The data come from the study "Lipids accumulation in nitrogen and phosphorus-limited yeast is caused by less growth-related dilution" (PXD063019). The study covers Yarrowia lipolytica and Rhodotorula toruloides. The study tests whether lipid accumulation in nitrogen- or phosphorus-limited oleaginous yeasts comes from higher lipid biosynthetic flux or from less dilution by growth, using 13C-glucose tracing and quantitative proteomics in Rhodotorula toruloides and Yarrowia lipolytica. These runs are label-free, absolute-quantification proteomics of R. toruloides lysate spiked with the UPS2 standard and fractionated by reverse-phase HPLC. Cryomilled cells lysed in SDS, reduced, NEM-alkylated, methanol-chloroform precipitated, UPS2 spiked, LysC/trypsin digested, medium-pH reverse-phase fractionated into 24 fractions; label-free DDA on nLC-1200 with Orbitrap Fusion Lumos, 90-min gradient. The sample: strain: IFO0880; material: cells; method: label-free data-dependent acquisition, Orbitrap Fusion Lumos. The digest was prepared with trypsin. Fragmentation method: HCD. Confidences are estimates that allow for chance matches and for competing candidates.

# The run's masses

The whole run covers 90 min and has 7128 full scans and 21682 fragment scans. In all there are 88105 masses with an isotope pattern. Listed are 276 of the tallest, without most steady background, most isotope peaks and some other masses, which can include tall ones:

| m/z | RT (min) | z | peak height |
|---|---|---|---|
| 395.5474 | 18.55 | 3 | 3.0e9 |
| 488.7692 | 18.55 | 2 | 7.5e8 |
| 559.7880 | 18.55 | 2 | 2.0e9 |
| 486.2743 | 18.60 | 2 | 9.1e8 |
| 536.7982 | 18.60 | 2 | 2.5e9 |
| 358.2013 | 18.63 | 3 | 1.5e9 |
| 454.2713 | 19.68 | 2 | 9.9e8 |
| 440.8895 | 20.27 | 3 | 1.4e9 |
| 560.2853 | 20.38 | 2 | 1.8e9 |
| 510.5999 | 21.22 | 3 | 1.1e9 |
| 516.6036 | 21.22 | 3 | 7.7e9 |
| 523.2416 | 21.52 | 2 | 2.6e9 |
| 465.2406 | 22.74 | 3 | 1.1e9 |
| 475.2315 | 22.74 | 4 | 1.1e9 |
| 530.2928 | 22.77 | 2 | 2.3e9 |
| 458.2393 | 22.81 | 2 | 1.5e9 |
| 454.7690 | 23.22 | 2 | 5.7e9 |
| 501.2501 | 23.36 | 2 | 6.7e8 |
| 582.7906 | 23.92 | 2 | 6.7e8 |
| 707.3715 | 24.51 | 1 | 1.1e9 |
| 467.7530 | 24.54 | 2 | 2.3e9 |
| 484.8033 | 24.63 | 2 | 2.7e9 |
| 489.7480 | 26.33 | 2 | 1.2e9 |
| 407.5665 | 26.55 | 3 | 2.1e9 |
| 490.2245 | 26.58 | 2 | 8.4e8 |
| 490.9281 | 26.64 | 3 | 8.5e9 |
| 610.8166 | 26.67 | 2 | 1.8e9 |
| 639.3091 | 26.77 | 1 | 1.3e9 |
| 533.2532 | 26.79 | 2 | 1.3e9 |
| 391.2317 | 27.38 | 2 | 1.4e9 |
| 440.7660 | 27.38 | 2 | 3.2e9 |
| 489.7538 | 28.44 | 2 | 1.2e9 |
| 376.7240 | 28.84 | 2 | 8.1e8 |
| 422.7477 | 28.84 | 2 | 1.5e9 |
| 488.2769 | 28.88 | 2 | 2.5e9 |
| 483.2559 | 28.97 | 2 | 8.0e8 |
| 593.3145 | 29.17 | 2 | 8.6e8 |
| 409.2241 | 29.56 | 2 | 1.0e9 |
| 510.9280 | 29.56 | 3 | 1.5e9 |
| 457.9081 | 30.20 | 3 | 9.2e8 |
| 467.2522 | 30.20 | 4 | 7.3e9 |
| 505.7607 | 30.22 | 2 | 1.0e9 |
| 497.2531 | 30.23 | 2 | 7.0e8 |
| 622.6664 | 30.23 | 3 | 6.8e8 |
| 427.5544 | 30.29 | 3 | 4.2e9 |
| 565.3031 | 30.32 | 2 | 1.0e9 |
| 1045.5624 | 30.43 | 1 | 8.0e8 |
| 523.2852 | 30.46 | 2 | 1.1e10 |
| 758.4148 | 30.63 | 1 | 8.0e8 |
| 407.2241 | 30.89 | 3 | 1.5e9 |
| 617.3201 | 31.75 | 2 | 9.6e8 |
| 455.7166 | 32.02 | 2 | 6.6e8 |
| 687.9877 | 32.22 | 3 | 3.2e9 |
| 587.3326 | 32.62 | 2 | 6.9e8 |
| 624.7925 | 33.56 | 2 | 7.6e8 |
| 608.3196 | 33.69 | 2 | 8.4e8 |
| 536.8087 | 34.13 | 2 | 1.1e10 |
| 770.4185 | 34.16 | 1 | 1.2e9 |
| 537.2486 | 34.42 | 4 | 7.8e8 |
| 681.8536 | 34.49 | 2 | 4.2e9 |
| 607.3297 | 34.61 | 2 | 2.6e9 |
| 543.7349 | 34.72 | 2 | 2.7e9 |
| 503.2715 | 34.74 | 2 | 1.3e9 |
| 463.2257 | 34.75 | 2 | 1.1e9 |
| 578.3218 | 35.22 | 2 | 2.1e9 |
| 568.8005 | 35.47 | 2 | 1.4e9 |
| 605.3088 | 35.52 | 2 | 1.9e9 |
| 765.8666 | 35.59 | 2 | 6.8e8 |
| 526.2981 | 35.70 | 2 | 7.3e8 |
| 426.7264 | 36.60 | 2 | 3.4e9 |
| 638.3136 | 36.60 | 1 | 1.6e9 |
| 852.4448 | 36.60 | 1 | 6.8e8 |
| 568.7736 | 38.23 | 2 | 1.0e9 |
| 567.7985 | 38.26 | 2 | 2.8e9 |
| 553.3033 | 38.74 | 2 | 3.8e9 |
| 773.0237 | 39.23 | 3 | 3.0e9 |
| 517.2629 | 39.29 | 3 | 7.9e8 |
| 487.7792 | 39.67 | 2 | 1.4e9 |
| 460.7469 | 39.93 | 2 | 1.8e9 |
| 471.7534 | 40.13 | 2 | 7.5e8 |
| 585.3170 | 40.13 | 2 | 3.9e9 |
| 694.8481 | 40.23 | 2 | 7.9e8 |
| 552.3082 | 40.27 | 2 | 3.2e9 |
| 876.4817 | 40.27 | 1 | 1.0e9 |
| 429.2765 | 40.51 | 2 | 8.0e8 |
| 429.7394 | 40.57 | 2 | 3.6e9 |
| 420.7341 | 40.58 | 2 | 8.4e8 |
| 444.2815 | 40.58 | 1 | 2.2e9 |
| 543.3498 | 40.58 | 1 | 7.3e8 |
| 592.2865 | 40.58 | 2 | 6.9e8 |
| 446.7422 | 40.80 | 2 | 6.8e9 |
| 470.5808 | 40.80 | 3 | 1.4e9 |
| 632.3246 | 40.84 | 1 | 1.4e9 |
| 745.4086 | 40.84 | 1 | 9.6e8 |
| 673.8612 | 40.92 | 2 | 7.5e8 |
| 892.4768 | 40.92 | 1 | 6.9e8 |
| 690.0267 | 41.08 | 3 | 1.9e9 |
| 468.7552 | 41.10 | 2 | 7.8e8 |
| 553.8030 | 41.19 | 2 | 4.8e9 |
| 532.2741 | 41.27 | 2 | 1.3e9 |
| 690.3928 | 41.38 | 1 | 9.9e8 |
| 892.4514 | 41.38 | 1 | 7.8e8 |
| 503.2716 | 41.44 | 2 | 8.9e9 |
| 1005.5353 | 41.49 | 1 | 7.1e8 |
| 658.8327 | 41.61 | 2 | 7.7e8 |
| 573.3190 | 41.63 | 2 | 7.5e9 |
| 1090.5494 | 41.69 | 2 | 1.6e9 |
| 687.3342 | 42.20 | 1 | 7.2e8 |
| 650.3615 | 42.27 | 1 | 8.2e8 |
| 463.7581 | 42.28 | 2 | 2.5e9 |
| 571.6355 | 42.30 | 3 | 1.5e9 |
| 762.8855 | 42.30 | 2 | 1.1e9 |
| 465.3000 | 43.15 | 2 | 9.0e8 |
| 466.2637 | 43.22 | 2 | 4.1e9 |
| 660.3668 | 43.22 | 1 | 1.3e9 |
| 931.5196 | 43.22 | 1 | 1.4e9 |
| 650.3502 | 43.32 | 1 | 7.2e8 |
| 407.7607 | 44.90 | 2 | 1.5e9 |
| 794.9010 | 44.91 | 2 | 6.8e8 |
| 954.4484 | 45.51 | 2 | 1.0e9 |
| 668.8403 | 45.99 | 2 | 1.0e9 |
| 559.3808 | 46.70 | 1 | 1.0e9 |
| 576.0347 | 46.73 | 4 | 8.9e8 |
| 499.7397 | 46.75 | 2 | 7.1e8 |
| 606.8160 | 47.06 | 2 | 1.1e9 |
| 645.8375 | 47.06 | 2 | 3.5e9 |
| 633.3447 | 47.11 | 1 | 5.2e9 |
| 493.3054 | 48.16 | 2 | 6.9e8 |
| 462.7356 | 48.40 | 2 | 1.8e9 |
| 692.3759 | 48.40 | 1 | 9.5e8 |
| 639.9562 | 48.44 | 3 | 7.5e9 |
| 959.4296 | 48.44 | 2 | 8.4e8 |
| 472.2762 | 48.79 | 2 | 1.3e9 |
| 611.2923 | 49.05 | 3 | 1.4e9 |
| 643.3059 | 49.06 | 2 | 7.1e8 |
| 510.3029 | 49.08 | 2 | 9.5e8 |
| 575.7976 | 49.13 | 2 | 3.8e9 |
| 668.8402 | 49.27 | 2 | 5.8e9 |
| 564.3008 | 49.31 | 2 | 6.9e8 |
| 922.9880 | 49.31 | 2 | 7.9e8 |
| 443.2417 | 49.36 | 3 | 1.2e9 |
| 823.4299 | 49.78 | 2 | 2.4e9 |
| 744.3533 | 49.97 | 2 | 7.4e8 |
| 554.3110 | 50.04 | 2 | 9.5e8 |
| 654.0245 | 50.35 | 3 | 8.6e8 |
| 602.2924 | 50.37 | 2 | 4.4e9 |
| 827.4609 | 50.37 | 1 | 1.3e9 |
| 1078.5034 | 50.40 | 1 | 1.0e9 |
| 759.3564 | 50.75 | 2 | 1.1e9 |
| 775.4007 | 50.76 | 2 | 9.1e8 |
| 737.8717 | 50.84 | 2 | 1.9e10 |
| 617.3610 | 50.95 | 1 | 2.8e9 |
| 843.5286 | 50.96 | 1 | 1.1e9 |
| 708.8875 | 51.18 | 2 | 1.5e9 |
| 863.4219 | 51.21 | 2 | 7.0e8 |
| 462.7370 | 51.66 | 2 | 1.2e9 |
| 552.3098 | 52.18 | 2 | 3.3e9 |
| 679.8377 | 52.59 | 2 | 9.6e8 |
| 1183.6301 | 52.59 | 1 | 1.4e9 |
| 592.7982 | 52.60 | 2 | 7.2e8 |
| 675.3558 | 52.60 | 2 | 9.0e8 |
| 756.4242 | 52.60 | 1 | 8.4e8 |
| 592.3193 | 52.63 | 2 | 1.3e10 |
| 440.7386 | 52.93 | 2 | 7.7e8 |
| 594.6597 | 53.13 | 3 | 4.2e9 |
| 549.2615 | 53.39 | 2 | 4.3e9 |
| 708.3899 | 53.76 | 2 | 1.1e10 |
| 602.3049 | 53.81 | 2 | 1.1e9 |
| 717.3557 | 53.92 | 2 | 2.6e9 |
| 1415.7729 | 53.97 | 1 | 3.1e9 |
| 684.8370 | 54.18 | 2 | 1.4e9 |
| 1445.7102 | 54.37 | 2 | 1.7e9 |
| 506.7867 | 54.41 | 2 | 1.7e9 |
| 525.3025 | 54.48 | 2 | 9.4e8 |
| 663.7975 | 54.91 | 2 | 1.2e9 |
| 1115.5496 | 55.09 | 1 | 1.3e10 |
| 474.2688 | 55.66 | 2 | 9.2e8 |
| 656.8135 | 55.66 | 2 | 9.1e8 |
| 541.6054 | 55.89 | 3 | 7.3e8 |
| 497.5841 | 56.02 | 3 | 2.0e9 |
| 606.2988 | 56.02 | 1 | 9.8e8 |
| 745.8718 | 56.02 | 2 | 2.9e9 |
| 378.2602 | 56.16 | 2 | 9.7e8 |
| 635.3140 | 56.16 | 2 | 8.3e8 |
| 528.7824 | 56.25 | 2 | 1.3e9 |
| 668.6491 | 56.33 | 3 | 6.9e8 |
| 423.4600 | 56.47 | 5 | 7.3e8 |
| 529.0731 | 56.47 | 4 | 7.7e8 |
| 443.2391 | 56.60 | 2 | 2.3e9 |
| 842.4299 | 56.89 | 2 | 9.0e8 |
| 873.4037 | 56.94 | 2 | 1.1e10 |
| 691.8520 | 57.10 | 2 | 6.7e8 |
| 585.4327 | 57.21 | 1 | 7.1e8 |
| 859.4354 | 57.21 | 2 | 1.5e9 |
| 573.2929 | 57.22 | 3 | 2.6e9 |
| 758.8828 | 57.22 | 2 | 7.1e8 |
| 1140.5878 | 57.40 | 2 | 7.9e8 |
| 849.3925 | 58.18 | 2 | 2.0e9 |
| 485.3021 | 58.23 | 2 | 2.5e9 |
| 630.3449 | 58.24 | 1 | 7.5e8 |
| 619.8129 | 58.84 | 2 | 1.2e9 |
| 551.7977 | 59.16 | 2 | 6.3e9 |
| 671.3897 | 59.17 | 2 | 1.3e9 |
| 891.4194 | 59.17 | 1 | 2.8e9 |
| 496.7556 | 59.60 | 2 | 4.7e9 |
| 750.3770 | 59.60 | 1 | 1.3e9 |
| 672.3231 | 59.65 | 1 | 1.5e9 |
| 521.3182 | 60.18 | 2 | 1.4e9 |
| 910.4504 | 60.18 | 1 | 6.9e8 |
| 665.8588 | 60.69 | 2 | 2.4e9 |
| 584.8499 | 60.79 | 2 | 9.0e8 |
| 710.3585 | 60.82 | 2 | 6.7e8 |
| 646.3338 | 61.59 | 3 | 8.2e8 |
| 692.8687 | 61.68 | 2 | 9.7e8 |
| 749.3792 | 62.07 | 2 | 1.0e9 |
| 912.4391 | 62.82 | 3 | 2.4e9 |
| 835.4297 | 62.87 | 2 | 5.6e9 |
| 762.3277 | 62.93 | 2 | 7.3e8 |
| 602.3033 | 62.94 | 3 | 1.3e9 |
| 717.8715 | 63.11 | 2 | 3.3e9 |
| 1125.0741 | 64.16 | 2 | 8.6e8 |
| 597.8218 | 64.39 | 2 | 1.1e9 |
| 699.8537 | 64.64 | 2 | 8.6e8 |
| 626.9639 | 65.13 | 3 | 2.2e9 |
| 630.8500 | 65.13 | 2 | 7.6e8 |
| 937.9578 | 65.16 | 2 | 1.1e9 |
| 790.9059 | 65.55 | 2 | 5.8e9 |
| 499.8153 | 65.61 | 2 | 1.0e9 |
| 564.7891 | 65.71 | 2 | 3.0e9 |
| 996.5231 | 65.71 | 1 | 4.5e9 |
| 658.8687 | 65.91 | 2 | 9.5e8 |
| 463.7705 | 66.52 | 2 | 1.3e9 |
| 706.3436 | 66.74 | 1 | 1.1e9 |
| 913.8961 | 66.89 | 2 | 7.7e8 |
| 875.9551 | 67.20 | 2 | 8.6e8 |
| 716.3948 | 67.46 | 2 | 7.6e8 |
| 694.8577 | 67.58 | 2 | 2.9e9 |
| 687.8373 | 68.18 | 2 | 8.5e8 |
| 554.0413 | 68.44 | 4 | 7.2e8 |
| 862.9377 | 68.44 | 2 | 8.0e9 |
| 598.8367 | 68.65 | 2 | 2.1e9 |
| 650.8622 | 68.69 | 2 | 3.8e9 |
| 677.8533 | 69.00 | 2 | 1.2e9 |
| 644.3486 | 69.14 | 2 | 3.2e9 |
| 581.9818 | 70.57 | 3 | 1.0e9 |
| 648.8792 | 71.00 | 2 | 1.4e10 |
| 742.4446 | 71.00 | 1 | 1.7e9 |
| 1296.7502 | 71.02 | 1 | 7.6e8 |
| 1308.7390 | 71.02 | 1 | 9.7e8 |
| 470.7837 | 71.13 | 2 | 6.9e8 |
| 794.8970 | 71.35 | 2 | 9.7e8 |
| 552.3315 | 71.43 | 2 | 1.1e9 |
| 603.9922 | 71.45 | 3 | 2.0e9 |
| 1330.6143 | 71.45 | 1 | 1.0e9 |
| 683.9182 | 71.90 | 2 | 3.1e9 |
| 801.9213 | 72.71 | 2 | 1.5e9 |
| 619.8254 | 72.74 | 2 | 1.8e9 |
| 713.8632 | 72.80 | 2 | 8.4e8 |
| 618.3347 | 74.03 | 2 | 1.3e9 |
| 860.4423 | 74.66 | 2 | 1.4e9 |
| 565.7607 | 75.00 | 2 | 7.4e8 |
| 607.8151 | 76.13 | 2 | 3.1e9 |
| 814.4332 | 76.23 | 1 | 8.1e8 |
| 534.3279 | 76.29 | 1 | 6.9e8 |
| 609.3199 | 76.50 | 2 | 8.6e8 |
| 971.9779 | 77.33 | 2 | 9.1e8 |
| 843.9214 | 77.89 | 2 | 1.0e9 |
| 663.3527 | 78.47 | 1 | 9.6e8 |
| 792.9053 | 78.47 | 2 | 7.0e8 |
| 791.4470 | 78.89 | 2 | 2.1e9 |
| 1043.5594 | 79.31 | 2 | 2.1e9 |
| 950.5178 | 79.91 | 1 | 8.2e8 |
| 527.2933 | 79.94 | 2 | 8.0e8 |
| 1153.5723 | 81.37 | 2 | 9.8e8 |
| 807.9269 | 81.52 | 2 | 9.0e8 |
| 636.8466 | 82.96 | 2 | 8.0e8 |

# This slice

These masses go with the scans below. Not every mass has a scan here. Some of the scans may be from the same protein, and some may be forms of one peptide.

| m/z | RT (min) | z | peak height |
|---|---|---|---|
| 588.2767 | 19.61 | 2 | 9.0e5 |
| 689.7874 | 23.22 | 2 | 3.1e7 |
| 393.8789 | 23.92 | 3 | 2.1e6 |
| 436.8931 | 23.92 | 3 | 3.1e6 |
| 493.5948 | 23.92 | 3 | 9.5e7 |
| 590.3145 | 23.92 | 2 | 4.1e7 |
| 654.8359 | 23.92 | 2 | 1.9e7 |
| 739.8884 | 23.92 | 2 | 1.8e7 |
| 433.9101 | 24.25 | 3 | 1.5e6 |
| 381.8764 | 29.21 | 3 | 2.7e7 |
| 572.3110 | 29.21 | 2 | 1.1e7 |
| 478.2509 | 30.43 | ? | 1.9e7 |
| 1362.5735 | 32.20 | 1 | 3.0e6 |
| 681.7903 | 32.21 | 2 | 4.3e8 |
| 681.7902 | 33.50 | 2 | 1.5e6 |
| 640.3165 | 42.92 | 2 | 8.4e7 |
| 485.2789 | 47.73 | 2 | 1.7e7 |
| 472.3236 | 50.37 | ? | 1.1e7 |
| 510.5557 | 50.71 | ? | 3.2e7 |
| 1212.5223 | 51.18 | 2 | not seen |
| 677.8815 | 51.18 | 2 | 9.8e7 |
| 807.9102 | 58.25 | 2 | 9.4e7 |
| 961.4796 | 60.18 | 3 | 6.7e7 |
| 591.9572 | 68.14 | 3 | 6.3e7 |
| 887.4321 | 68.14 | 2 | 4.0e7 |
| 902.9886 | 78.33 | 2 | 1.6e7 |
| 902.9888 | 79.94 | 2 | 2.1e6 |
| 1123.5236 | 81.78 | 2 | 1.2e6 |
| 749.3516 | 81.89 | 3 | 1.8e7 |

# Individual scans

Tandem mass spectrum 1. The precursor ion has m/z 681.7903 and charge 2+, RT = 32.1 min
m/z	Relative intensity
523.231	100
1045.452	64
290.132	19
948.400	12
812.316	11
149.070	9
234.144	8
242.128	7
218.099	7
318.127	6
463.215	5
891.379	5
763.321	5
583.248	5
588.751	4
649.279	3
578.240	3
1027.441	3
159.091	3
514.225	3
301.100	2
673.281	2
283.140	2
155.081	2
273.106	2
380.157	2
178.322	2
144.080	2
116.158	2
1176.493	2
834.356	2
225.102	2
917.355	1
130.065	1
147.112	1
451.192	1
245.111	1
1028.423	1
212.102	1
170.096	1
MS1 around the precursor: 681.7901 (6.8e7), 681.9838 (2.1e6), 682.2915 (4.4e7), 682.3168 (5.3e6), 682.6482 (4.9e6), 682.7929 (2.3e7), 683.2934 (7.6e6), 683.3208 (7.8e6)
Best candidate: WMPGGANADGGDSK (confidence 99%)
Peak annotations: y1 (147.112), int PG (155.081), immonium W (159.091), int PGG (212.102), y2 (234.144), int PGGA (283.140), a2 (290.132), b2 (318.127), y5 (463.215), y12-H2O++ (514.225), y12++ (523.231), y6 (578.240), y13++ (588.751), y7 (649.279), precursor-NH3++ (673.281), y8 (763.321), y9 (834.356), y10 (891.379), y11 (948.400), y12-H2O (1027.441), y12-NH3 (1028.423), y12 (1045.452), y13 (1176.493)

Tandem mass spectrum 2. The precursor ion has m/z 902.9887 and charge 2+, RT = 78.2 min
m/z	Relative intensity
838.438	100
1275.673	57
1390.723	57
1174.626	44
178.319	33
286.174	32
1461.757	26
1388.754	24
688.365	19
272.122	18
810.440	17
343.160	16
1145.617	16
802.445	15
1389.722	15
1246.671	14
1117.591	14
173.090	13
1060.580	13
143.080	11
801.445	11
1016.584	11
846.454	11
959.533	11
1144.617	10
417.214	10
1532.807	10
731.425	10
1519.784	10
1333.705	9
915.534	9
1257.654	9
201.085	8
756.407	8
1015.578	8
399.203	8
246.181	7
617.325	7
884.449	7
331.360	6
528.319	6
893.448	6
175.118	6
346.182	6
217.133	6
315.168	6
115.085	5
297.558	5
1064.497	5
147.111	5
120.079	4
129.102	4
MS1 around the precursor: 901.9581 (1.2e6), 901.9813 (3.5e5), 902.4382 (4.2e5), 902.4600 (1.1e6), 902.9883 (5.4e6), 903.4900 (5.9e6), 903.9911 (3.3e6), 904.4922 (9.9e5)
Best candidate: TALMLTGGTLDGSVIEVK (confidence 99%)
Peak annotations: y1-H2O (129.102), y1 (147.111), b2 (173.090), y2 (246.181), b3 (286.174), b4-H2O (399.203), b4 (417.214), b7 (688.365), y7 (731.425), y8 (846.454), y10 (1060.580), y11 (1117.591), y12 (1174.626), y13-H2O (1257.654), y13 (1275.673), y14 (1388.754), y15 (1519.784)

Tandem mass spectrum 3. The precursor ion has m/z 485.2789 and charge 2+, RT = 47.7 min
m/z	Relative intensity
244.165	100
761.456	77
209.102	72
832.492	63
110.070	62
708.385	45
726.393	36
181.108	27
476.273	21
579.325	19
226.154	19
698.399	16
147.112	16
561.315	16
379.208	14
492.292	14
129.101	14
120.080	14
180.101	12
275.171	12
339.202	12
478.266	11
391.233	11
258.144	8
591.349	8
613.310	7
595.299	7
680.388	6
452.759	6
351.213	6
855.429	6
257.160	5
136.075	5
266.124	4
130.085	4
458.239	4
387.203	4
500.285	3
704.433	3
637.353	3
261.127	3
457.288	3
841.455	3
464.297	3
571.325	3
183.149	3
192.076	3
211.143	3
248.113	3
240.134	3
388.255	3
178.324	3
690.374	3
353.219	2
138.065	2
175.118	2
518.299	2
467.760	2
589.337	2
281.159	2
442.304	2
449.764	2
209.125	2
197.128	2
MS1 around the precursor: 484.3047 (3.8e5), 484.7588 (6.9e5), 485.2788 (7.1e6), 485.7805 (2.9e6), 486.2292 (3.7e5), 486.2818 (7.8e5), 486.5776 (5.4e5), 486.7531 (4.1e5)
Best candidate: HAGLISFPK (confidence 99%)
Peak annotations: immonium H (110.070), immonium F (120.080), y1-H2O (129.101), y1-NH3 (130.085), y1 (147.112), a2 (181.108), b2 (209.102), y2-H2O (226.154), y2 (244.165), b3-H2O (248.113), b3 (266.124), b6-H2O++ (281.159), a4 (351.213), b4 (379.208), y3 (391.233), a5 (464.297), precursor-H2O++ (476.273), y4 (478.266), b5 (492.292), b6-H2O (561.315), b6 (579.325), y5 (591.349), a7 (698.399), y6 (704.433), b7-H2O (708.385), b7 (726.393), y7 (761.456), y8 (832.492)

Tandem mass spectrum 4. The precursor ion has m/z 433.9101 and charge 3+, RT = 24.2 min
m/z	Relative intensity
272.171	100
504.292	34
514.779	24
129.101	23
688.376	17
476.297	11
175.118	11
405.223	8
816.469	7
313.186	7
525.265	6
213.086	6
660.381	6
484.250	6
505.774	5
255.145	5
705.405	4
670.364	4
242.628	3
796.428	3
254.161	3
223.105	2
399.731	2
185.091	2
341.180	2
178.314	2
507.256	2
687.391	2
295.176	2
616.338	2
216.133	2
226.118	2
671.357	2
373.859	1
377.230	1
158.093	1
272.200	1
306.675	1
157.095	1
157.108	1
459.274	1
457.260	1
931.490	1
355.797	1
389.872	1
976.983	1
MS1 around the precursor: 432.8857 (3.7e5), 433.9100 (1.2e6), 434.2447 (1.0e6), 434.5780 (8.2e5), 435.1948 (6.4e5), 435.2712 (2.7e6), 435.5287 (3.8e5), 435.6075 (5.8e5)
Best candidate: RTFVPSKPDPR (confidence 99%)
Peak annotations: int PS-CO (157.095), y1-H2O (157.108), y1-NH3 (158.093), y1 (175.118), int PS (185.091), int PD (213.086), int SK (216.133), y4++ (242.628), y2-H2O (254.161), y2-NH3 (255.145), y2 (272.171), int PSK-H2O (295.176), y5++ (306.675), int PSK (313.186), int KPD (341.180), a3 (377.230), b7-H2O++ (399.731), b3 (405.223), b8++ (457.260), a4 (476.297), y4 (484.250), b4 (504.292), b9-H2O++ (505.774), b9++ (514.779), int PSKPD (525.265), a6 (660.381), b6-H2O (670.364), b6 (688.376), y7 (796.428), b7 (816.469)

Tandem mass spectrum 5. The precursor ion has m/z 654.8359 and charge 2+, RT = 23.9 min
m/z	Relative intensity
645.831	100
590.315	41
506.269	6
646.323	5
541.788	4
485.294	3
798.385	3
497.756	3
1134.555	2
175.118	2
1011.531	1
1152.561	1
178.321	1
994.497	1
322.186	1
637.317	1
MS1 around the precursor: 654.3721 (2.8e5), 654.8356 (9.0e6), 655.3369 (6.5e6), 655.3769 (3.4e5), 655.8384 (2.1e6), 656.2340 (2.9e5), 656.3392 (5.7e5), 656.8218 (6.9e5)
Best candidate: EPAPVSNEGPRR (confidence 90%)
Peak annotations: y1 (175.118), y4 (485.294), y9-NH3++ (497.756), y9++ (506.269), y10++ (541.788), y11++ (590.315), precursor-H2O++ (645.831), precursor-NH3++ (646.323), y7-NH3 (798.385), y9-NH3 (994.497), y9 (1011.531), b11 (1134.555)

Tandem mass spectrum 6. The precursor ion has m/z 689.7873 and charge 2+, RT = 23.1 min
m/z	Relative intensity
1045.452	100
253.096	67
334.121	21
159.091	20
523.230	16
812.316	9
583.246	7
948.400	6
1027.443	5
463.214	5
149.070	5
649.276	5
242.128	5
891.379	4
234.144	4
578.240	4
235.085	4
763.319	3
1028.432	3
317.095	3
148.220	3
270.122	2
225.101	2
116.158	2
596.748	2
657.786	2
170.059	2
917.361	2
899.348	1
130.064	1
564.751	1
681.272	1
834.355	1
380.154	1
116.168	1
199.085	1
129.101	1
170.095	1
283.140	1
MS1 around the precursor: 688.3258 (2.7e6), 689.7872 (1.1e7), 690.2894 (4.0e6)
Against scan 1, the neutral mass is about 15.99 Da heavier. The peaks in common include that scan's y6, y7, y8, y9, y10, y11, y12 and y12++. Moved by the same mass, divided by the ion's charge: that scan's b2 to 334.121, y13++ to 596.748.
Best candidate: WM[Oxidation]PGGANADGGDSK (confidence 99%)
Peak annotations: y1-H2O (129.101), immonium W (159.091), y2 (234.144), b2-CH4SO (270.122), int PGGA (283.140), b2 (334.121), y5 (463.214), y12++ (523.230), y13-CH4SO++ (564.751), y6 (578.240), y13++ (596.748), y7 (649.276), precursor-CH4SO++ (657.786), precursor-NH3++ (681.272), y8 (763.319), y9 (834.355), y10 (891.379), y11 (948.400), y12-H2O (1027.443), y12-NH3 (1028.432), y12 (1045.452)

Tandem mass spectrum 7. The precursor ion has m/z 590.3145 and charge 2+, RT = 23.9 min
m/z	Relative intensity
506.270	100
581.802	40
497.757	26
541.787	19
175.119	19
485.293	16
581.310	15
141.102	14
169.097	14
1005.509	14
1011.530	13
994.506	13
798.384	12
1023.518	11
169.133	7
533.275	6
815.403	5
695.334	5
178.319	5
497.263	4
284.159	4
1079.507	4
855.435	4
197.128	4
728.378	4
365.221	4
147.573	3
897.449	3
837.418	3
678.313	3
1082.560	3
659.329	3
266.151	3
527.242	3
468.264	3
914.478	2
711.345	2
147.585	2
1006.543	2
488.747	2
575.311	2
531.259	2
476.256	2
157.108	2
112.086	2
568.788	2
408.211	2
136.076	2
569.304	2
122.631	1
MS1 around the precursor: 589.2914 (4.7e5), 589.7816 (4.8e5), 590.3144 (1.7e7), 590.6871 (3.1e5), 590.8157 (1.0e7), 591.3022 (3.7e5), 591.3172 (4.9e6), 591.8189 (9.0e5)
Compared with scan 5, this peptide measures about 129.04 Da lighter. The two peak together, so the shorter may have broken off the longer in the ion source. The peaks in common include scan 5's y1, y4, y9, y9++ and y10++. Shifted by that mass: that scan's b11 to 1005.509 (b10 here).
Best candidate: PAPVSNEGPRR (confidence 99%)
Peak annotations: immonium R-NH3 (112.086), a2 (141.102), y1-H2O (157.108), b2 (169.097), int PV-CO (169.133), y1 (175.119), int PV (197.128), b3 (266.151), int PVS (284.159), b4 (365.221), y7++ (408.211), y4-NH3 (468.264), y4 (485.293), y9-H2O++ (497.263), y9-NH3++ (497.757), y9++ (506.270), int PVSNE (527.242), y10-NH3++ (533.275), y10++ (541.787), precursor-H2O++ (581.310), precursor-NH3++ (581.802), b7-NH3 (678.313), b7 (695.334), y6-NH3 (711.345), y6 (728.378), y7-NH3 (798.384), y7 (815.403), y8-NH3 (897.449), y8 (914.478), y9-NH3 (994.506), b10 (1005.509), y9 (1011.530), y10 (1082.560)

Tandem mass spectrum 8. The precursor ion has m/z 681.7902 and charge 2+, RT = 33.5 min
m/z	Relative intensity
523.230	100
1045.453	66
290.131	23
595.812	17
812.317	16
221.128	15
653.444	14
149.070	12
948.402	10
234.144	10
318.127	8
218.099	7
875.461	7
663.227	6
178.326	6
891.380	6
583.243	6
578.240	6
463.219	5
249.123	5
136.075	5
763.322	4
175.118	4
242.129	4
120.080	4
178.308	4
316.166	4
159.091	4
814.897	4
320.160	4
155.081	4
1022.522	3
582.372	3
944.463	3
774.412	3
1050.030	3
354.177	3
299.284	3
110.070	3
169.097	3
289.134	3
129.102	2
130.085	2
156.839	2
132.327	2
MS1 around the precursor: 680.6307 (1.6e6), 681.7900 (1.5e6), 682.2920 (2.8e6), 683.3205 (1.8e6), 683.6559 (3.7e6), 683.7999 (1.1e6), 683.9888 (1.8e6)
The same precursor as scan 1. The peaks in common include scan 1's y2, y5, y6, y8, y10, y11, y12 and y12++.
Best candidate: WMPGGANADGGDSK (confidence 99%)
Peak annotations: y1-H2O (129.102), y1-NH3 (130.085), int PG (155.081), immonium W (159.091), y2 (234.144), a2 (290.131), b2 (318.127), y5 (463.219), y12++ (523.230), y6 (578.240), y8 (763.322), y10 (891.380), y11 (948.402), y12 (1045.453)

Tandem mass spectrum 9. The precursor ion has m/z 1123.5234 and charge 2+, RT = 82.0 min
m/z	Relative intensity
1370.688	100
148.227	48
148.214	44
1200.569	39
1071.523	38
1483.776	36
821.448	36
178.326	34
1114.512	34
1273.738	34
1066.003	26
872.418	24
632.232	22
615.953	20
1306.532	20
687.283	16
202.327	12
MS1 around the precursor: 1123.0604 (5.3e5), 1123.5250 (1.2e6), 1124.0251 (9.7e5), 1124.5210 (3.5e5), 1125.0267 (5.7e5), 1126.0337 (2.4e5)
Best candidate: DMQQEMIGLEHSVLTEETR (confidence 90%)
Peak annotations: b5 (632.232), y15++ (872.418), y18++ (1066.003), y9 (1071.523), precursor-H2O++ (1114.512), y10 (1200.569), y12 (1370.688), y13 (1483.776)

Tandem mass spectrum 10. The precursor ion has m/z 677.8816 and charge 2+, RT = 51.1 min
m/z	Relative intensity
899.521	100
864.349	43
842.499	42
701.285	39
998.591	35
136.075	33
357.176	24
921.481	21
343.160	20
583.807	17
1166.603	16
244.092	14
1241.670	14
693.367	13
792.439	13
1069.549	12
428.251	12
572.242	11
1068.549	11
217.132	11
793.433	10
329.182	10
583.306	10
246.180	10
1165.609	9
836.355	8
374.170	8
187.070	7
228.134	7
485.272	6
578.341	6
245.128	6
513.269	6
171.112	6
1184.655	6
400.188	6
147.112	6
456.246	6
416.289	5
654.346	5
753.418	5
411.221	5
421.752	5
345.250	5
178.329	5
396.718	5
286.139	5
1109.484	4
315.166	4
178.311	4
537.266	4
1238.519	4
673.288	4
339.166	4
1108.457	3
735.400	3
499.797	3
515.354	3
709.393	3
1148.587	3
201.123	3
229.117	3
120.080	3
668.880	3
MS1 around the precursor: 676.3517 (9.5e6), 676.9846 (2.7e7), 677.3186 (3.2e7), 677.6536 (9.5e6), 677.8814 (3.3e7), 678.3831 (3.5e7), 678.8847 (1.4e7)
Best candidate: IGGEVGPETVAVVK (confidence 99%)
Peak annotations: y1 (147.112), b2 (171.112), int GE (187.070), int TV (201.123), b3 (228.134), int EV (229.117), int GGE (244.092), y2 (246.180), int GEV (286.139), a4 (329.182), b4-H2O (339.166), int GGEV (343.160), y3 (345.250), b4 (357.176), y4 (416.289), y8++ (421.752), a5 (428.251), b5 (456.246), a6 (485.272), y10++ (499.797), b6 (513.269), y5 (515.354), precursor-H2O++ (668.880), y8 (842.499), y9 (899.521), b10-H2O (921.481), y10 (998.591), y12 (1184.655), y13 (1241.670)

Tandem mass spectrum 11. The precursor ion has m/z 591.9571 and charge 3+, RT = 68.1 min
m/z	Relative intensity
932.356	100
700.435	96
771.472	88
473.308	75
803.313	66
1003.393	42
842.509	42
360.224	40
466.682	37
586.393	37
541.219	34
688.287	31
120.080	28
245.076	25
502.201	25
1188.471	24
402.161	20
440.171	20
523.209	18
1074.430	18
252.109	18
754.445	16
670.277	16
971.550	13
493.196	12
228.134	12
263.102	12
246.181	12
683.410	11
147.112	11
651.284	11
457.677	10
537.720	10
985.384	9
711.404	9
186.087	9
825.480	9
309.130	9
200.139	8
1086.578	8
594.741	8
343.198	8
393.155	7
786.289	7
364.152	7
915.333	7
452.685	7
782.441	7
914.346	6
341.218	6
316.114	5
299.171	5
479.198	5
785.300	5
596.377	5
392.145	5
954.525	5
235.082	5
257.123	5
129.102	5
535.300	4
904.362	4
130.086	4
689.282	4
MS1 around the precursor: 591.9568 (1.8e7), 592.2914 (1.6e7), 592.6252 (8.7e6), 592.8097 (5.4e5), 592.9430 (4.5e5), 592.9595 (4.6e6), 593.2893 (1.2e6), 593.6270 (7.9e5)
Best candidate: NHGMTFDEAANILNVK (confidence 95%)
Peak annotations: immonium F (120.080), y1-H2O (129.102), y1-NH3 (130.086), y1 (147.112), int AN (186.087), int NI-CO (200.139), int NI (228.134), b2-NH3 (235.082), int DE (245.076), y2 (246.181), b2 (252.109), int AAN (257.123), int FD (263.102), int ANI (299.171), b3 (309.130), int DEA (316.114), int NIL (341.218), y3-NH3 (343.198), y3 (360.224), int TFD (364.152), int FDE (392.145), b7-H2O++ (393.155), b7++ (402.161), b4 (440.171), b8-H2O++ (457.677), b8++ (466.682), y4 (473.308), b9-H2O++ (493.196), b9++ (502.201), b5-H2O (523.209), b10++ (537.720), b5 (541.219), y5 (586.393), b11++ (594.741), b12++ (651.284), b6-H2O (670.277), y6-NH3 (683.410), b6 (688.287), y6 (700.435), y7-NH3 (754.445), y7 (771.472), b7-H2O (785.300), b7-NH3 (786.289), b7 (803.313), y8-NH3 (825.480), y8 (842.509), a8 (904.362), b8-H2O (914.346), b8-NH3 (915.333), b8 (932.356), y9-NH3 (954.525), y9 (971.550), b9-H2O (985.384), b9 (1003.393), b10 (1074.430), y10 (1086.578), b11 (1188.471)

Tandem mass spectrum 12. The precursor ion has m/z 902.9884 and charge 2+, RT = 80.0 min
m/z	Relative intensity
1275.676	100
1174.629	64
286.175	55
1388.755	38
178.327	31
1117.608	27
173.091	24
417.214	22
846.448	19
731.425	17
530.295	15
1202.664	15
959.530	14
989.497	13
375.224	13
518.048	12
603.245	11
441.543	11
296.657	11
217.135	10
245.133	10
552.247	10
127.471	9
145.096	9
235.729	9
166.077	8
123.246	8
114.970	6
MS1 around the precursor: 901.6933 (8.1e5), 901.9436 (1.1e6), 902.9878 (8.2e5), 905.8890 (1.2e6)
Same precursor as scan 2, but 2 min later. The peaks in common include that scan's b2, b3, b4, y7, y11, y12, y13 and y14.
Best candidate: TALMLTGGTLDGSVIEVK (confidence 99%)
Peak annotations: a2 (145.096), b2 (173.091), int LM-CO (217.135), int LM (245.133), b3 (286.175), y3 (375.224), b4 (417.214), b5 (530.295), y7 (731.425), b9 (846.448), b10 (959.530), y11 (1117.608), y12 (1174.629), y13 (1275.676), y14 (1388.755)

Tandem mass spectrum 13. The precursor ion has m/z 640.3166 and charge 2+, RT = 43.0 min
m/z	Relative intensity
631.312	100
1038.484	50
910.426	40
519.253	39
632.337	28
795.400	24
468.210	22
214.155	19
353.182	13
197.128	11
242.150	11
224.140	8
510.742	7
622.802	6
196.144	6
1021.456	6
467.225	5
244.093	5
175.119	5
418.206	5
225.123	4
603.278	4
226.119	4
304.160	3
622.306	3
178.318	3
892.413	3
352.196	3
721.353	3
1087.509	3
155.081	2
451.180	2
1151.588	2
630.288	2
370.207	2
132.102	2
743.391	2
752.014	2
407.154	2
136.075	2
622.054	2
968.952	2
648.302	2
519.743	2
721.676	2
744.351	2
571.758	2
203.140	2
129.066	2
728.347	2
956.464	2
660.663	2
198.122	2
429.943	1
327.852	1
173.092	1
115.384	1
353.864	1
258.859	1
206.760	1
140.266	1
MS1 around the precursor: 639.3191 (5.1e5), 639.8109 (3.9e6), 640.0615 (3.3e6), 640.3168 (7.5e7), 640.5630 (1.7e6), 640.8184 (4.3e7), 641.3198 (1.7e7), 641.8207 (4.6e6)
Best candidate: QLQDYITNER (confidence 99%)
Peak annotations: immonium Y (136.075), y1 (175.119), a2 (214.155), b2-H2O (224.140), b2-NH3 (225.123), b2 (242.150), int QD (244.093), y2 (304.160), b3-H2O (352.196), b3-NH3 (353.182), b3 (370.207), int QDY (407.154), y3 (418.206), b4-H2O (467.225), b4-NH3 (468.210), y8-H2O++ (510.742), y4 (519.253), y8++ (519.743), b5-H2O (630.288), precursor-H2O++ (631.312), y5 (632.337), b5 (648.302), b6-NH3 (744.351), y6 (795.400), y7-H2O (892.413), y7 (910.426), y8-NH3 (1021.456), y8 (1038.484), b9-H2O (1087.509), y9 (1151.588)

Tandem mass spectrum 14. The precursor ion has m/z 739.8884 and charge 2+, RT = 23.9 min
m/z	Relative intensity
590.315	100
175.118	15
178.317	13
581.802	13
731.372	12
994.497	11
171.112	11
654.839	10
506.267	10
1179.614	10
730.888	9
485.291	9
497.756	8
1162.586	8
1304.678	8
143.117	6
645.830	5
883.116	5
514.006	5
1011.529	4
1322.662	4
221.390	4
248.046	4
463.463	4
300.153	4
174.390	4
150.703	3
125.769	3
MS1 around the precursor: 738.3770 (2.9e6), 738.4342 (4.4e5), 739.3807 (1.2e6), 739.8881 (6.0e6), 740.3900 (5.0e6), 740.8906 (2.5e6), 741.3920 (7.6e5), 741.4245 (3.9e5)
Relative to scan 5, the neutral mass is about 170.11 Da heavier. The two peak together, so the shorter may have broken off the longer in the ion source. Shared peaks include that scan's y1, y4, y9, y9++ and y11++.
Best candidate: AVEPAPVSNEGPRR (confidence 90%)
Peak annotations: a2 (143.117), b2 (171.112), y1 (175.118), b3 (300.153), y4 (485.291), y9-NH3++ (497.756), y9++ (506.267), y11-NH3++ (581.802), y11++ (590.315), y12-H2O++ (645.830), y12++ (654.839), precursor-H2O++ (730.888), precursor-NH3++ (731.372), y9 (1011.529), y11-NH3 (1162.586), y11 (1179.614)

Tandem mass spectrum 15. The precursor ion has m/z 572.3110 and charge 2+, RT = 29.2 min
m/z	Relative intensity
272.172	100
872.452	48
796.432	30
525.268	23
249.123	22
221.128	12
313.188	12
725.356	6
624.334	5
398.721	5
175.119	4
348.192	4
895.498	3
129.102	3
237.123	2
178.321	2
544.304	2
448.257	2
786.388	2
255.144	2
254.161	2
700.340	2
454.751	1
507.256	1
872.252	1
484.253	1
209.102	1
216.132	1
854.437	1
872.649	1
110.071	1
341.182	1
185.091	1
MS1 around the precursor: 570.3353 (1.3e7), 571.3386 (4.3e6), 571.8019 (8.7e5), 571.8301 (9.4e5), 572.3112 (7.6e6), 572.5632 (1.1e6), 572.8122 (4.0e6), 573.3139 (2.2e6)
Against scan 4, the neutral mass is about 156.10 Da lighter. The peaks in common include scan 4's y1, y2, y4 and y7. Moved by the same mass: scan 4's b3 to 249.123 (b2 here), b4 to 348.192 (b3 here).
Best candidate: TFVPSKPDPR (confidence 99%)
Peak annotations: y1 (175.119), int PS (185.091), int SK (216.132), a2 (221.128), b2 (249.123), y2-H2O (254.161), y2-NH3 (255.144), y2 (272.172), int PSK (313.188), int KPD (341.182), b3 (348.192), y7++ (398.721), y8++ (448.257), y4 (484.253), int PSKPD (525.268), y7 (796.432), b8-H2O (854.437), b8 (872.452), y8 (895.498)

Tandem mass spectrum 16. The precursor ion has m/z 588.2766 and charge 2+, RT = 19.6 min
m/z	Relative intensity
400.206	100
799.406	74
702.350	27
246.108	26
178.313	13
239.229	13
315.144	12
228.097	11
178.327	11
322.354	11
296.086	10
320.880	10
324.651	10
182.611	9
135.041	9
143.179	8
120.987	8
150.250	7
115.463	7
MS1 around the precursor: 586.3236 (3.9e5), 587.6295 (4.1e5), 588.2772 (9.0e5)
Best candidate: SGTMPPGATGGSR (confidence 90%)
Peak annotations: b3-H2O (228.097), b3 (246.108), y9++ (400.206), y8 (702.350), y9 (799.406)

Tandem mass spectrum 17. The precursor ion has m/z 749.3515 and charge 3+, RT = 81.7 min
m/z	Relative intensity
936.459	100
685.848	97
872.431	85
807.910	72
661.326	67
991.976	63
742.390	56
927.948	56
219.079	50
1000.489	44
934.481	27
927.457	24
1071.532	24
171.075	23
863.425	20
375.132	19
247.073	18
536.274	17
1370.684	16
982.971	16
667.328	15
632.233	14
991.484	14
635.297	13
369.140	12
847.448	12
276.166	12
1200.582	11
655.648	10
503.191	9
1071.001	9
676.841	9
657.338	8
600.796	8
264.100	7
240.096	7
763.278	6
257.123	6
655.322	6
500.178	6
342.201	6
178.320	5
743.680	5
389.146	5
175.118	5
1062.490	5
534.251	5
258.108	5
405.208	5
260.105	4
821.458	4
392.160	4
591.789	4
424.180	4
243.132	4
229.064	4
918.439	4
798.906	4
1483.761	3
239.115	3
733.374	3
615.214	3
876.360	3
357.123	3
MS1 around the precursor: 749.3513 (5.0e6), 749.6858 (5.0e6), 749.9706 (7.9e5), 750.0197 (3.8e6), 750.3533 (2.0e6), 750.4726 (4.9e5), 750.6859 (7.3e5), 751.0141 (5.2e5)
Same neutral mass as scan 9, in a different charge state and at about the same time. The peaks in common include that scan's b5, y9, y10, y12, y13 and y15++.
Best candidate: DMQQEMIGLEHSVLTEETR (confidence 99%)
Peak annotations: y1 (175.118), a2 (219.079), b2-H2O (229.064), int QE-H2O (240.096), int LE (243.132), b2 (247.073), int QQ (257.123), int QE (258.108), int MQ (260.105), y2 (276.166), b3-H2O (357.123), b3 (375.132), int QEM (389.146), y3 (405.208), b4 (503.191), y4 (534.251), y9++ (536.274), y10-H2O++ (591.789), y10++ (600.796), b5 (632.233), y5 (635.297), y11++ (657.338), y17+++ (667.328), y12-H2O++ (676.841), y12++ (685.848), y13++ (742.390), precursor-NH3+++ (743.680), b6 (763.278), y14-H2O++ (798.906), y14++ (807.910), y7 (847.448), y15-H2O++ (863.425), y15++ (872.431), b7 (876.360), y16-H2O++ (927.457), y16-NH3++ (927.948), y8 (934.481), y16++ (936.459), y17-H2O++ (991.484), y17-NH3++ (991.976), y17++ (1000.489), y9 (1071.532), y10 (1200.582), y12 (1370.684), y13 (1483.761)

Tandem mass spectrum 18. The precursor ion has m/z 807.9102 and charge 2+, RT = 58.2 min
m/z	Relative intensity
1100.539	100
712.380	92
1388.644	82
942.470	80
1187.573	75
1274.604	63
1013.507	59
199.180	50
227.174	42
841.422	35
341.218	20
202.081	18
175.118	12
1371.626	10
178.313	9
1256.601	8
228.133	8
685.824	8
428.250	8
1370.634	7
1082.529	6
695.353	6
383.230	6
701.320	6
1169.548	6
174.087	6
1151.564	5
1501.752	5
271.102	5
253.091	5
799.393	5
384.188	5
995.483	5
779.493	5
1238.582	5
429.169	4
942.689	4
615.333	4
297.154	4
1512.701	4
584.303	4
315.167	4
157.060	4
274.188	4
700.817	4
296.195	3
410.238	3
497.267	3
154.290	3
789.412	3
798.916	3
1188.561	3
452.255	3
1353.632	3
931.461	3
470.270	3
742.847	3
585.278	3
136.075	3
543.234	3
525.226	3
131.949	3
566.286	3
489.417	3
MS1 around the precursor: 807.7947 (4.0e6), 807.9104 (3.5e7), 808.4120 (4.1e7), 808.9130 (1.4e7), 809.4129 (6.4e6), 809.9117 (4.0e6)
Best candidate: ILNSSSATEPC[Nethylmaleimide]LVR (confidence 99%)
Peak annotations: int NS-CO (174.087), y1 (175.118), a2 (199.180), int NS (202.081), b2 (227.174), int LN (228.133), y2 (274.188), int LNS-H2O (297.154), int LNS (315.167), b3 (341.218), b4-H2O (410.238), b4 (428.250), b5-H2O (497.267), b6-H2O (584.303), y4 (615.333), y12-H2O++ (685.824), y5-NH3 (695.353), y5 (712.380), precursor-NH3++ (799.393), y6 (841.422), y7 (942.470), y8 (1013.507), y9-H2O (1082.529), y9 (1100.539), y10 (1187.573), y11-H2O (1256.601), y11 (1274.604), y12-H2O (1370.634), y12-NH3 (1371.626), y12 (1388.644)

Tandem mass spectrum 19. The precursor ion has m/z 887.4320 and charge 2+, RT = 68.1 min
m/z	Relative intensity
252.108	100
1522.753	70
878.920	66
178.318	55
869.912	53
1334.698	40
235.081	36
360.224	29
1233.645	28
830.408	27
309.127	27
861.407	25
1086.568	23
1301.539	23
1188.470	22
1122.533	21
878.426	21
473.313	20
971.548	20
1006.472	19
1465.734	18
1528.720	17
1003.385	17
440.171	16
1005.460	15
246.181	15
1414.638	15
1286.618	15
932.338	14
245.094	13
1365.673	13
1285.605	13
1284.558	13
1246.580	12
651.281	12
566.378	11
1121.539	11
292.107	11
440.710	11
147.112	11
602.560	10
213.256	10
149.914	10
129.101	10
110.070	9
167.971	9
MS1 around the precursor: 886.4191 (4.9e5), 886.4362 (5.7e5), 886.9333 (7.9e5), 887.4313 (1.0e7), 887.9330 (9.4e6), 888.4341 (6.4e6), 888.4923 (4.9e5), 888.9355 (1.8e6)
Same neutral mass as scan 11, at another charge and at about the same time. Recurring here: that scan's b11, b12++, y1, y2, y3, y4, y9 and y10.
Best candidate: NHGMTFDEAANILNVK (confidence 99%)
Peak annotations: immonium H (110.070), y1-H2O (129.101), y1 (147.112), b2-NH3 (235.081), y2 (246.181), b2 (252.108), b3-NH3 (292.107), b3 (309.127), y3 (360.224), b4 (440.171), y4 (473.313), b12++ (651.281), y15++ (830.408), precursor-H2O++ (878.426), precursor-NH3++ (878.920), y9 (971.548), b9 (1003.385), y10 (1086.568), b11 (1188.470), y11 (1233.645), y12 (1334.698), b13 (1414.638), y13 (1465.734), y14 (1522.753)

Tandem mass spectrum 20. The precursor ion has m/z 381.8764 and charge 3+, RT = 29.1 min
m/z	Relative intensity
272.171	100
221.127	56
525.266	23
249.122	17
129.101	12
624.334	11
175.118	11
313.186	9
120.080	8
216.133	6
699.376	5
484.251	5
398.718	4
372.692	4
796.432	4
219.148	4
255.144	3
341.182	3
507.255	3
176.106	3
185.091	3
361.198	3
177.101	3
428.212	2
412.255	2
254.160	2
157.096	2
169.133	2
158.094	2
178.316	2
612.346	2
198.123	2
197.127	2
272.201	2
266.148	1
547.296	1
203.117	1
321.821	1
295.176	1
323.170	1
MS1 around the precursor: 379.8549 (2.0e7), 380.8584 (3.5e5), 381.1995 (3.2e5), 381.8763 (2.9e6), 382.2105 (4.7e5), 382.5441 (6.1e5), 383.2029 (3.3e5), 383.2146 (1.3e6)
The same neutral mass as scan 15, at another charge and at about the same time. The peaks in common include that scan's b2, y1, y2, y4, y7 and y7++.
Best candidate: TFVPSKPDPR (confidence 99%)
Peak annotations: immonium F (120.080), int PS-CO (157.096), y1-NH3 (158.094), int VP-CO (169.133), y1 (175.118), int PS (185.091), int VP (197.127), int SK-H2O (198.123), int SK (216.133), a2 (221.127), b2 (249.122), y2-H2O (254.160), y2-NH3 (255.144), y7+++ (266.148), y2 (272.171), int PSK-H2O (295.176), int PSK (313.186), int KPD (341.182), y7++ (398.718), int VPSK (412.255), b8-NH3++ (428.212), y4 (484.251), int PSKPD (525.266), y5 (612.346), y6 (699.376), y7 (796.432)

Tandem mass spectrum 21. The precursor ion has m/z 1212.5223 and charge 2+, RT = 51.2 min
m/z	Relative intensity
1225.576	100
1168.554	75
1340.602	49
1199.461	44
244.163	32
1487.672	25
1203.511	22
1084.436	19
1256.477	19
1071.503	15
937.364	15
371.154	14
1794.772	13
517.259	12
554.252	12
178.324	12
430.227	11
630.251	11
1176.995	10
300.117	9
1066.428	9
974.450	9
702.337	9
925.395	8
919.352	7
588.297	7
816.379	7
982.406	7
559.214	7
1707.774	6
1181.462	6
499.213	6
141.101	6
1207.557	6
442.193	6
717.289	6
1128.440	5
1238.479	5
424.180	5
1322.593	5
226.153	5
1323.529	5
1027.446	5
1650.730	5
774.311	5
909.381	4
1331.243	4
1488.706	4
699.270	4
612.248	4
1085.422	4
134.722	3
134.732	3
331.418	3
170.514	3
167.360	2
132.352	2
Best candidate: APSDAGMSGYFN[Deamidated]GPPGTNNASGEPK (confidence 99%)
Peak annotations: a2 (141.101), y2-H2O (226.153), y2 (244.163), int PSD (300.117), b4 (371.154), b5-H2O (424.180), y4 (430.227), b5 (442.193), b6 (499.213), y5 (517.259), int PSDAGM (559.214), y6 (588.297), b7 (630.251), b8-H2O (699.270), y7 (702.337), b8 (717.289), b9 (774.311), y8 (816.379), b10-H2O (919.352), b10 (937.364), y10 (974.450), y21++ (1027.446), b11-H2O (1066.428), y11 (1071.503), b11 (1084.436), y12 (1168.554), y24++ (1176.995), b12 (1199.461), precursor-H2O++ (1203.511), y13-H2O (1207.557), y13 (1225.576), b13-H2O (1238.479), b13 (1256.477), y14-H2O (1322.593), y14 (1340.602), y15 (1487.672), y16 (1650.730), y18 (1794.772)

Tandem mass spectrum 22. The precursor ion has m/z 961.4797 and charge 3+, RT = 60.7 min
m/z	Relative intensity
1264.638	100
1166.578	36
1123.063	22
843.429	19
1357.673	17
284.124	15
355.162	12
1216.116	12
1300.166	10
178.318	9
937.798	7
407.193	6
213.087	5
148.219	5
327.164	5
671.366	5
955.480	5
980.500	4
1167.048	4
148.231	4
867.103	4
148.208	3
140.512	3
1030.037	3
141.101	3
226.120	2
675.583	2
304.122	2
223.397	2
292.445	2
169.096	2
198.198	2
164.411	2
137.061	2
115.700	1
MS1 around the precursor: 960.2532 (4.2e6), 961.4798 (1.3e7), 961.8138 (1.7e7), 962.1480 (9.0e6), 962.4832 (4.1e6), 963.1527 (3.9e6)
Best candidate: APDAPVSGEVQFEVDRNEPTTQVQIR (confidence 90%)
Peak annotations: a2 (141.101), b2 (169.096), int PD (213.087), b3 (284.124), a4 (327.164), b4 (355.162), y11++ (671.366), y23+++ (867.103), y25+++ (937.798), precursor-H2O+++ (955.480), y16++ (980.500), y17++ (1030.037), y19++ (1123.063), y20++ (1166.578), y21++ (1216.116), y22++ (1264.638), y23++ (1300.166), y24++ (1357.673)

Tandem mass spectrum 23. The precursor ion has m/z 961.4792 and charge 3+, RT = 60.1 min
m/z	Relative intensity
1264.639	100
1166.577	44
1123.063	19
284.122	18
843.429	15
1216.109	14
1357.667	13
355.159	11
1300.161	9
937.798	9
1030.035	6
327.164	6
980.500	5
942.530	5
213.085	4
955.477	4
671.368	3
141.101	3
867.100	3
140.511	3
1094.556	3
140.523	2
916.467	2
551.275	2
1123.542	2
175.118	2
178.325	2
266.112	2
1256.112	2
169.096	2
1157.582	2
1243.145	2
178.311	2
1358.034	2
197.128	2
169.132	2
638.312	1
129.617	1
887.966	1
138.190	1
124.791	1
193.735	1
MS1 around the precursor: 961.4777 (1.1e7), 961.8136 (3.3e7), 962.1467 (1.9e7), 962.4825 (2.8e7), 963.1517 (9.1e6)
Same precursor as scan 22. Recurring here: that scan's y19++, y20++, y21++, y22++, y23++, y23+++, y24++ and y25+++.
Best candidate: APDAPVSGEVQFEVDRNEPTTQVQIR (confidence 99%)
Peak annotations: a2 (141.101), b2 (169.096), int PV-CO (169.132), y1 (175.118), int PV (197.128), int PD (213.085), b3-H2O (266.112), b3 (284.122), a4 (327.164), b4 (355.159), b6 (551.275), b7 (638.312), y11++ (671.368), y23+++ (867.100), y15++ (916.467), y25+++ (937.798), y8 (942.530), precursor-H2O+++ (955.477), y16++ (980.500), y17++ (1030.035), y18++ (1094.556), y19++ (1123.063), y20-H2O++ (1157.582), y20++ (1166.577), y21++ (1216.109), y22-NH3++ (1256.112), y22++ (1264.639), y23++ (1300.161), y24++ (1357.667)

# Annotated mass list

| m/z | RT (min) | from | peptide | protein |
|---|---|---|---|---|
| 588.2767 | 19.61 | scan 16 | SGTMPPGATGGSR | BY PROTMAP: gi|472588406|gb|EMS25878.1| cell wall integrity signaling protein [Rhodosporidium toruloides NP11] gi|647396197|emb|CDR38221.1| RHTO0S03e06150g1_1 [Rhodosporidium toruloides] (A0A0K3C523) |
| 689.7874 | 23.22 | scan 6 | WM[Oxidation]PGGANADGGDSK | sterol 22-desaturase (A0A2S9ZWG3) |
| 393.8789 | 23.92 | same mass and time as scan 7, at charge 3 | PAPVSNEGPRR | BY PROTMAP: gi|472587049|gb|EMS24548.1| MFS transporter, siderochrome-iron transporter [Rhodosporidium toruloides NP11] gi|647394766|emb|CDR36000.1| RHTO0S01e11980g1_1 [Rhodosporidium toruloides] (A0A0K3C6P7) |
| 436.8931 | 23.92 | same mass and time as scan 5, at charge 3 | EPAPVSNEGPRR | BY PROTMAP: gi|472587049|gb|EMS24548.1| MFS transporter, siderochrome-iron transporter [Rhodosporidium toruloides NP11] gi|647394766|emb|CDR36000.1| RHTO0S01e11980g1_1 [Rhodosporidium toruloides] (A0A0K3C6P7) |
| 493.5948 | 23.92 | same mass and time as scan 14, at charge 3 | AVEPAPVSNEGPRR | BY PROTMAP: gi|472587049|gb|EMS24548.1| MFS transporter, siderochrome-iron transporter [Rhodosporidium toruloides NP11] gi|647394766|emb|CDR36000.1| RHTO0S01e11980g1_1 [Rhodosporidium toruloides] (A0A0K3C6P7) |
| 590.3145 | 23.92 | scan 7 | PAPVSNEGPRR | BY PROTMAP: gi|472587049|gb|EMS24548.1| MFS transporter, siderochrome-iron transporter [Rhodosporidium toruloides NP11] gi|647394766|emb|CDR36000.1| RHTO0S01e11980g1_1 [Rhodosporidium toruloides] (A0A0K3C6P7) |
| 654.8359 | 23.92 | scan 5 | EPAPVSNEGPRR | BY PROTMAP: gi|472587049|gb|EMS24548.1| MFS transporter, siderochrome-iron transporter [Rhodosporidium toruloides NP11] gi|647394766|emb|CDR36000.1| RHTO0S01e11980g1_1 [Rhodosporidium toruloides] (A0A0K3C6P7) |
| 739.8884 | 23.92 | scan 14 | AVEPAPVSNEGPRR | BY PROTMAP: gi|472587049|gb|EMS24548.1| MFS transporter, siderochrome-iron transporter [Rhodosporidium toruloides NP11] gi|647394766|emb|CDR36000.1| RHTO0S01e11980g1_1 [Rhodosporidium toruloides] (A0A0K3C6P7) |
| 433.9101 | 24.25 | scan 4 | RTFVPSKPDPR | RHTO0S22e02234g1_1 (A0A061BGG7) |
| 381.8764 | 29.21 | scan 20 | TFVPSKPDPR | RHTO0S22e02234g1_1 (A0A061BGG7) |
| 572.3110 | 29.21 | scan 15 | TFVPSKPDPR | RHTO0S22e02234g1_1 (A0A061BGG7) |
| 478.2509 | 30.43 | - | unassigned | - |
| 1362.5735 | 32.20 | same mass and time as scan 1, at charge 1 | WMPGGANADGGDSK | sterol 22-desaturase (A0A2S9ZWG3) |
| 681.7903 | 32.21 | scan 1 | WMPGGANADGGDSK | sterol 22-desaturase (A0A2S9ZWG3) |
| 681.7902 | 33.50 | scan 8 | WMPGGANADGGDSK | sterol 22-desaturase (A0A2S9ZWG3) |
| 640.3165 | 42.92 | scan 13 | QLQDYITNER | BY PROTMAP: gi|472588406|gb|EMS25878.1| cell wall integrity signaling protein [Rhodosporidium toruloides NP11] gi|647396197|emb|CDR38221.1| RHTO0S03e06150g1_1 [Rhodosporidium toruloides] (A0A0K3C523) |
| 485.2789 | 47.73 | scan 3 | HAGLISFPK | Elongator complex protein 4 (A0A2T0AB76) |
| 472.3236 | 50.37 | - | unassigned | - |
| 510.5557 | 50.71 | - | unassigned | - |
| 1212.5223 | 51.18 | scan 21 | APSDAGMSGYFN[Deamidated]GPPGTNNASGEPK | BY PROTMAP: gi|472588406|gb|EMS25878.1| cell wall integrity signaling protein [Rhodosporidium toruloides NP11] gi|647396197|emb|CDR38221.1| RHTO0S03e06150g1_1 [Rhodosporidium toruloides] (A0A0K3C523) |
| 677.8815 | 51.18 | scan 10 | IGGEVGPETVAVVK | Elongator complex protein 4 (A0A2T0AB76) |
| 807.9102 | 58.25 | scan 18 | ILNSSSATEPC[Nethylmaleimide]LVR | sterol 22-desaturase (A0A2S9ZWG3) |
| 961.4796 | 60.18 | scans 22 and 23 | APDAPVSGEVQFEVDRNEPTTQVQIR | UBX domain-containing protein 1 (A0A2S9ZYH1) |
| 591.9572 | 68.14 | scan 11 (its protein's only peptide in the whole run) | NHGMTFDEAANILNVK | Mitochondrial import inner membrane translocase subunit TIM16 (A0A511KJ32) (rests on one peptide) |
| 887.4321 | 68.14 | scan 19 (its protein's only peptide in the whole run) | NHGMTFDEAANILNVK | Mitochondrial import inner membrane translocase subunit TIM16 (A0A511KJ32) (rests on one peptide) |
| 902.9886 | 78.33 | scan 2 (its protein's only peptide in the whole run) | TALMLTGGTLDGSVIEVK | RHTO0S06e07778g2_1 (A0A061AW83) (rests on one peptide) |
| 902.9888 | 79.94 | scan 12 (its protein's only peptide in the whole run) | TALMLTGGTLDGSVIEVK | RHTO0S06e07778g2_1 (A0A061AW83) (rests on one peptide) |
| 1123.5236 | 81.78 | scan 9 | DMQQEMIGLEHSVLTEETR | BY PROTMAP: gi|472588406|gb|EMS25878.1| cell wall integrity signaling protein [Rhodosporidium toruloides NP11] gi|647396197|emb|CDR38221.1| RHTO0S03e06150g1_1 [Rhodosporidium toruloides] (A0A0K3C523) |
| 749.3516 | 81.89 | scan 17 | DMQQEMIGLEHSVLTEETR | BY PROTMAP: gi|472588406|gb|EMS25878.1| cell wall integrity signaling protein [Rhodosporidium toruloides NP11] gi|647396197|emb|CDR38221.1| RHTO0S03e06150g1_1 [Rhodosporidium toruloides] (A0A0K3C523) |

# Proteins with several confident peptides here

- Scans 1, 6, 8 and 18: 2 peptides of sterol 22-desaturase (AAT19DRAFT_11716, A0A2S9ZWG3). These scans cover residues 118-131 and 431-444 of its 514 residues.
- Scans 3 and 10: 2 peptides of Elongator complex protein 4 (AAT19DRAFT_14280, A0A2T0AB76). These scans cover residues 318-326 and 428-441 of its 500 residues.
- Scans 4, 15 and 20: 2 peptides of RHTO0S22e02234g1_1 (RHTO0S_22e02234g, A0A061BGG7). These scans cover residues 52-62 of its 171 residues.
- Scans 5, 7 and 14: 3 peptides of BY PROTMAP: gi|472587049|gb|EMS24548.1| MFS transporter, siderochrome-iron transporter [Rhodosporidium toruloides NP11] gi|647394766|emb|CDR36000.1| RHTO0S01e11980g1_1 [Rhodosporidium toruloides] (FGENESH: predicted gene_2.369, A0A0K3C6P7). These scans cover residues 254-267 of its 601 residues.
- Scans 9, 13, 16, 17 and 21: 4 peptides of BY PROTMAP: gi|472588406|gb|EMS25878.1| cell wall integrity signaling protein [Rhodosporidium toruloides NP11] gi|647396197|emb|CDR38221.1| RHTO0S03e06150g1_1 [Rhodosporidium toruloides] (FGENESH: predicted gene_1.615, A0A0K3C523). These scans cover residues 22-31, 144-162, 654-678 and 783-795 of its 852 residues.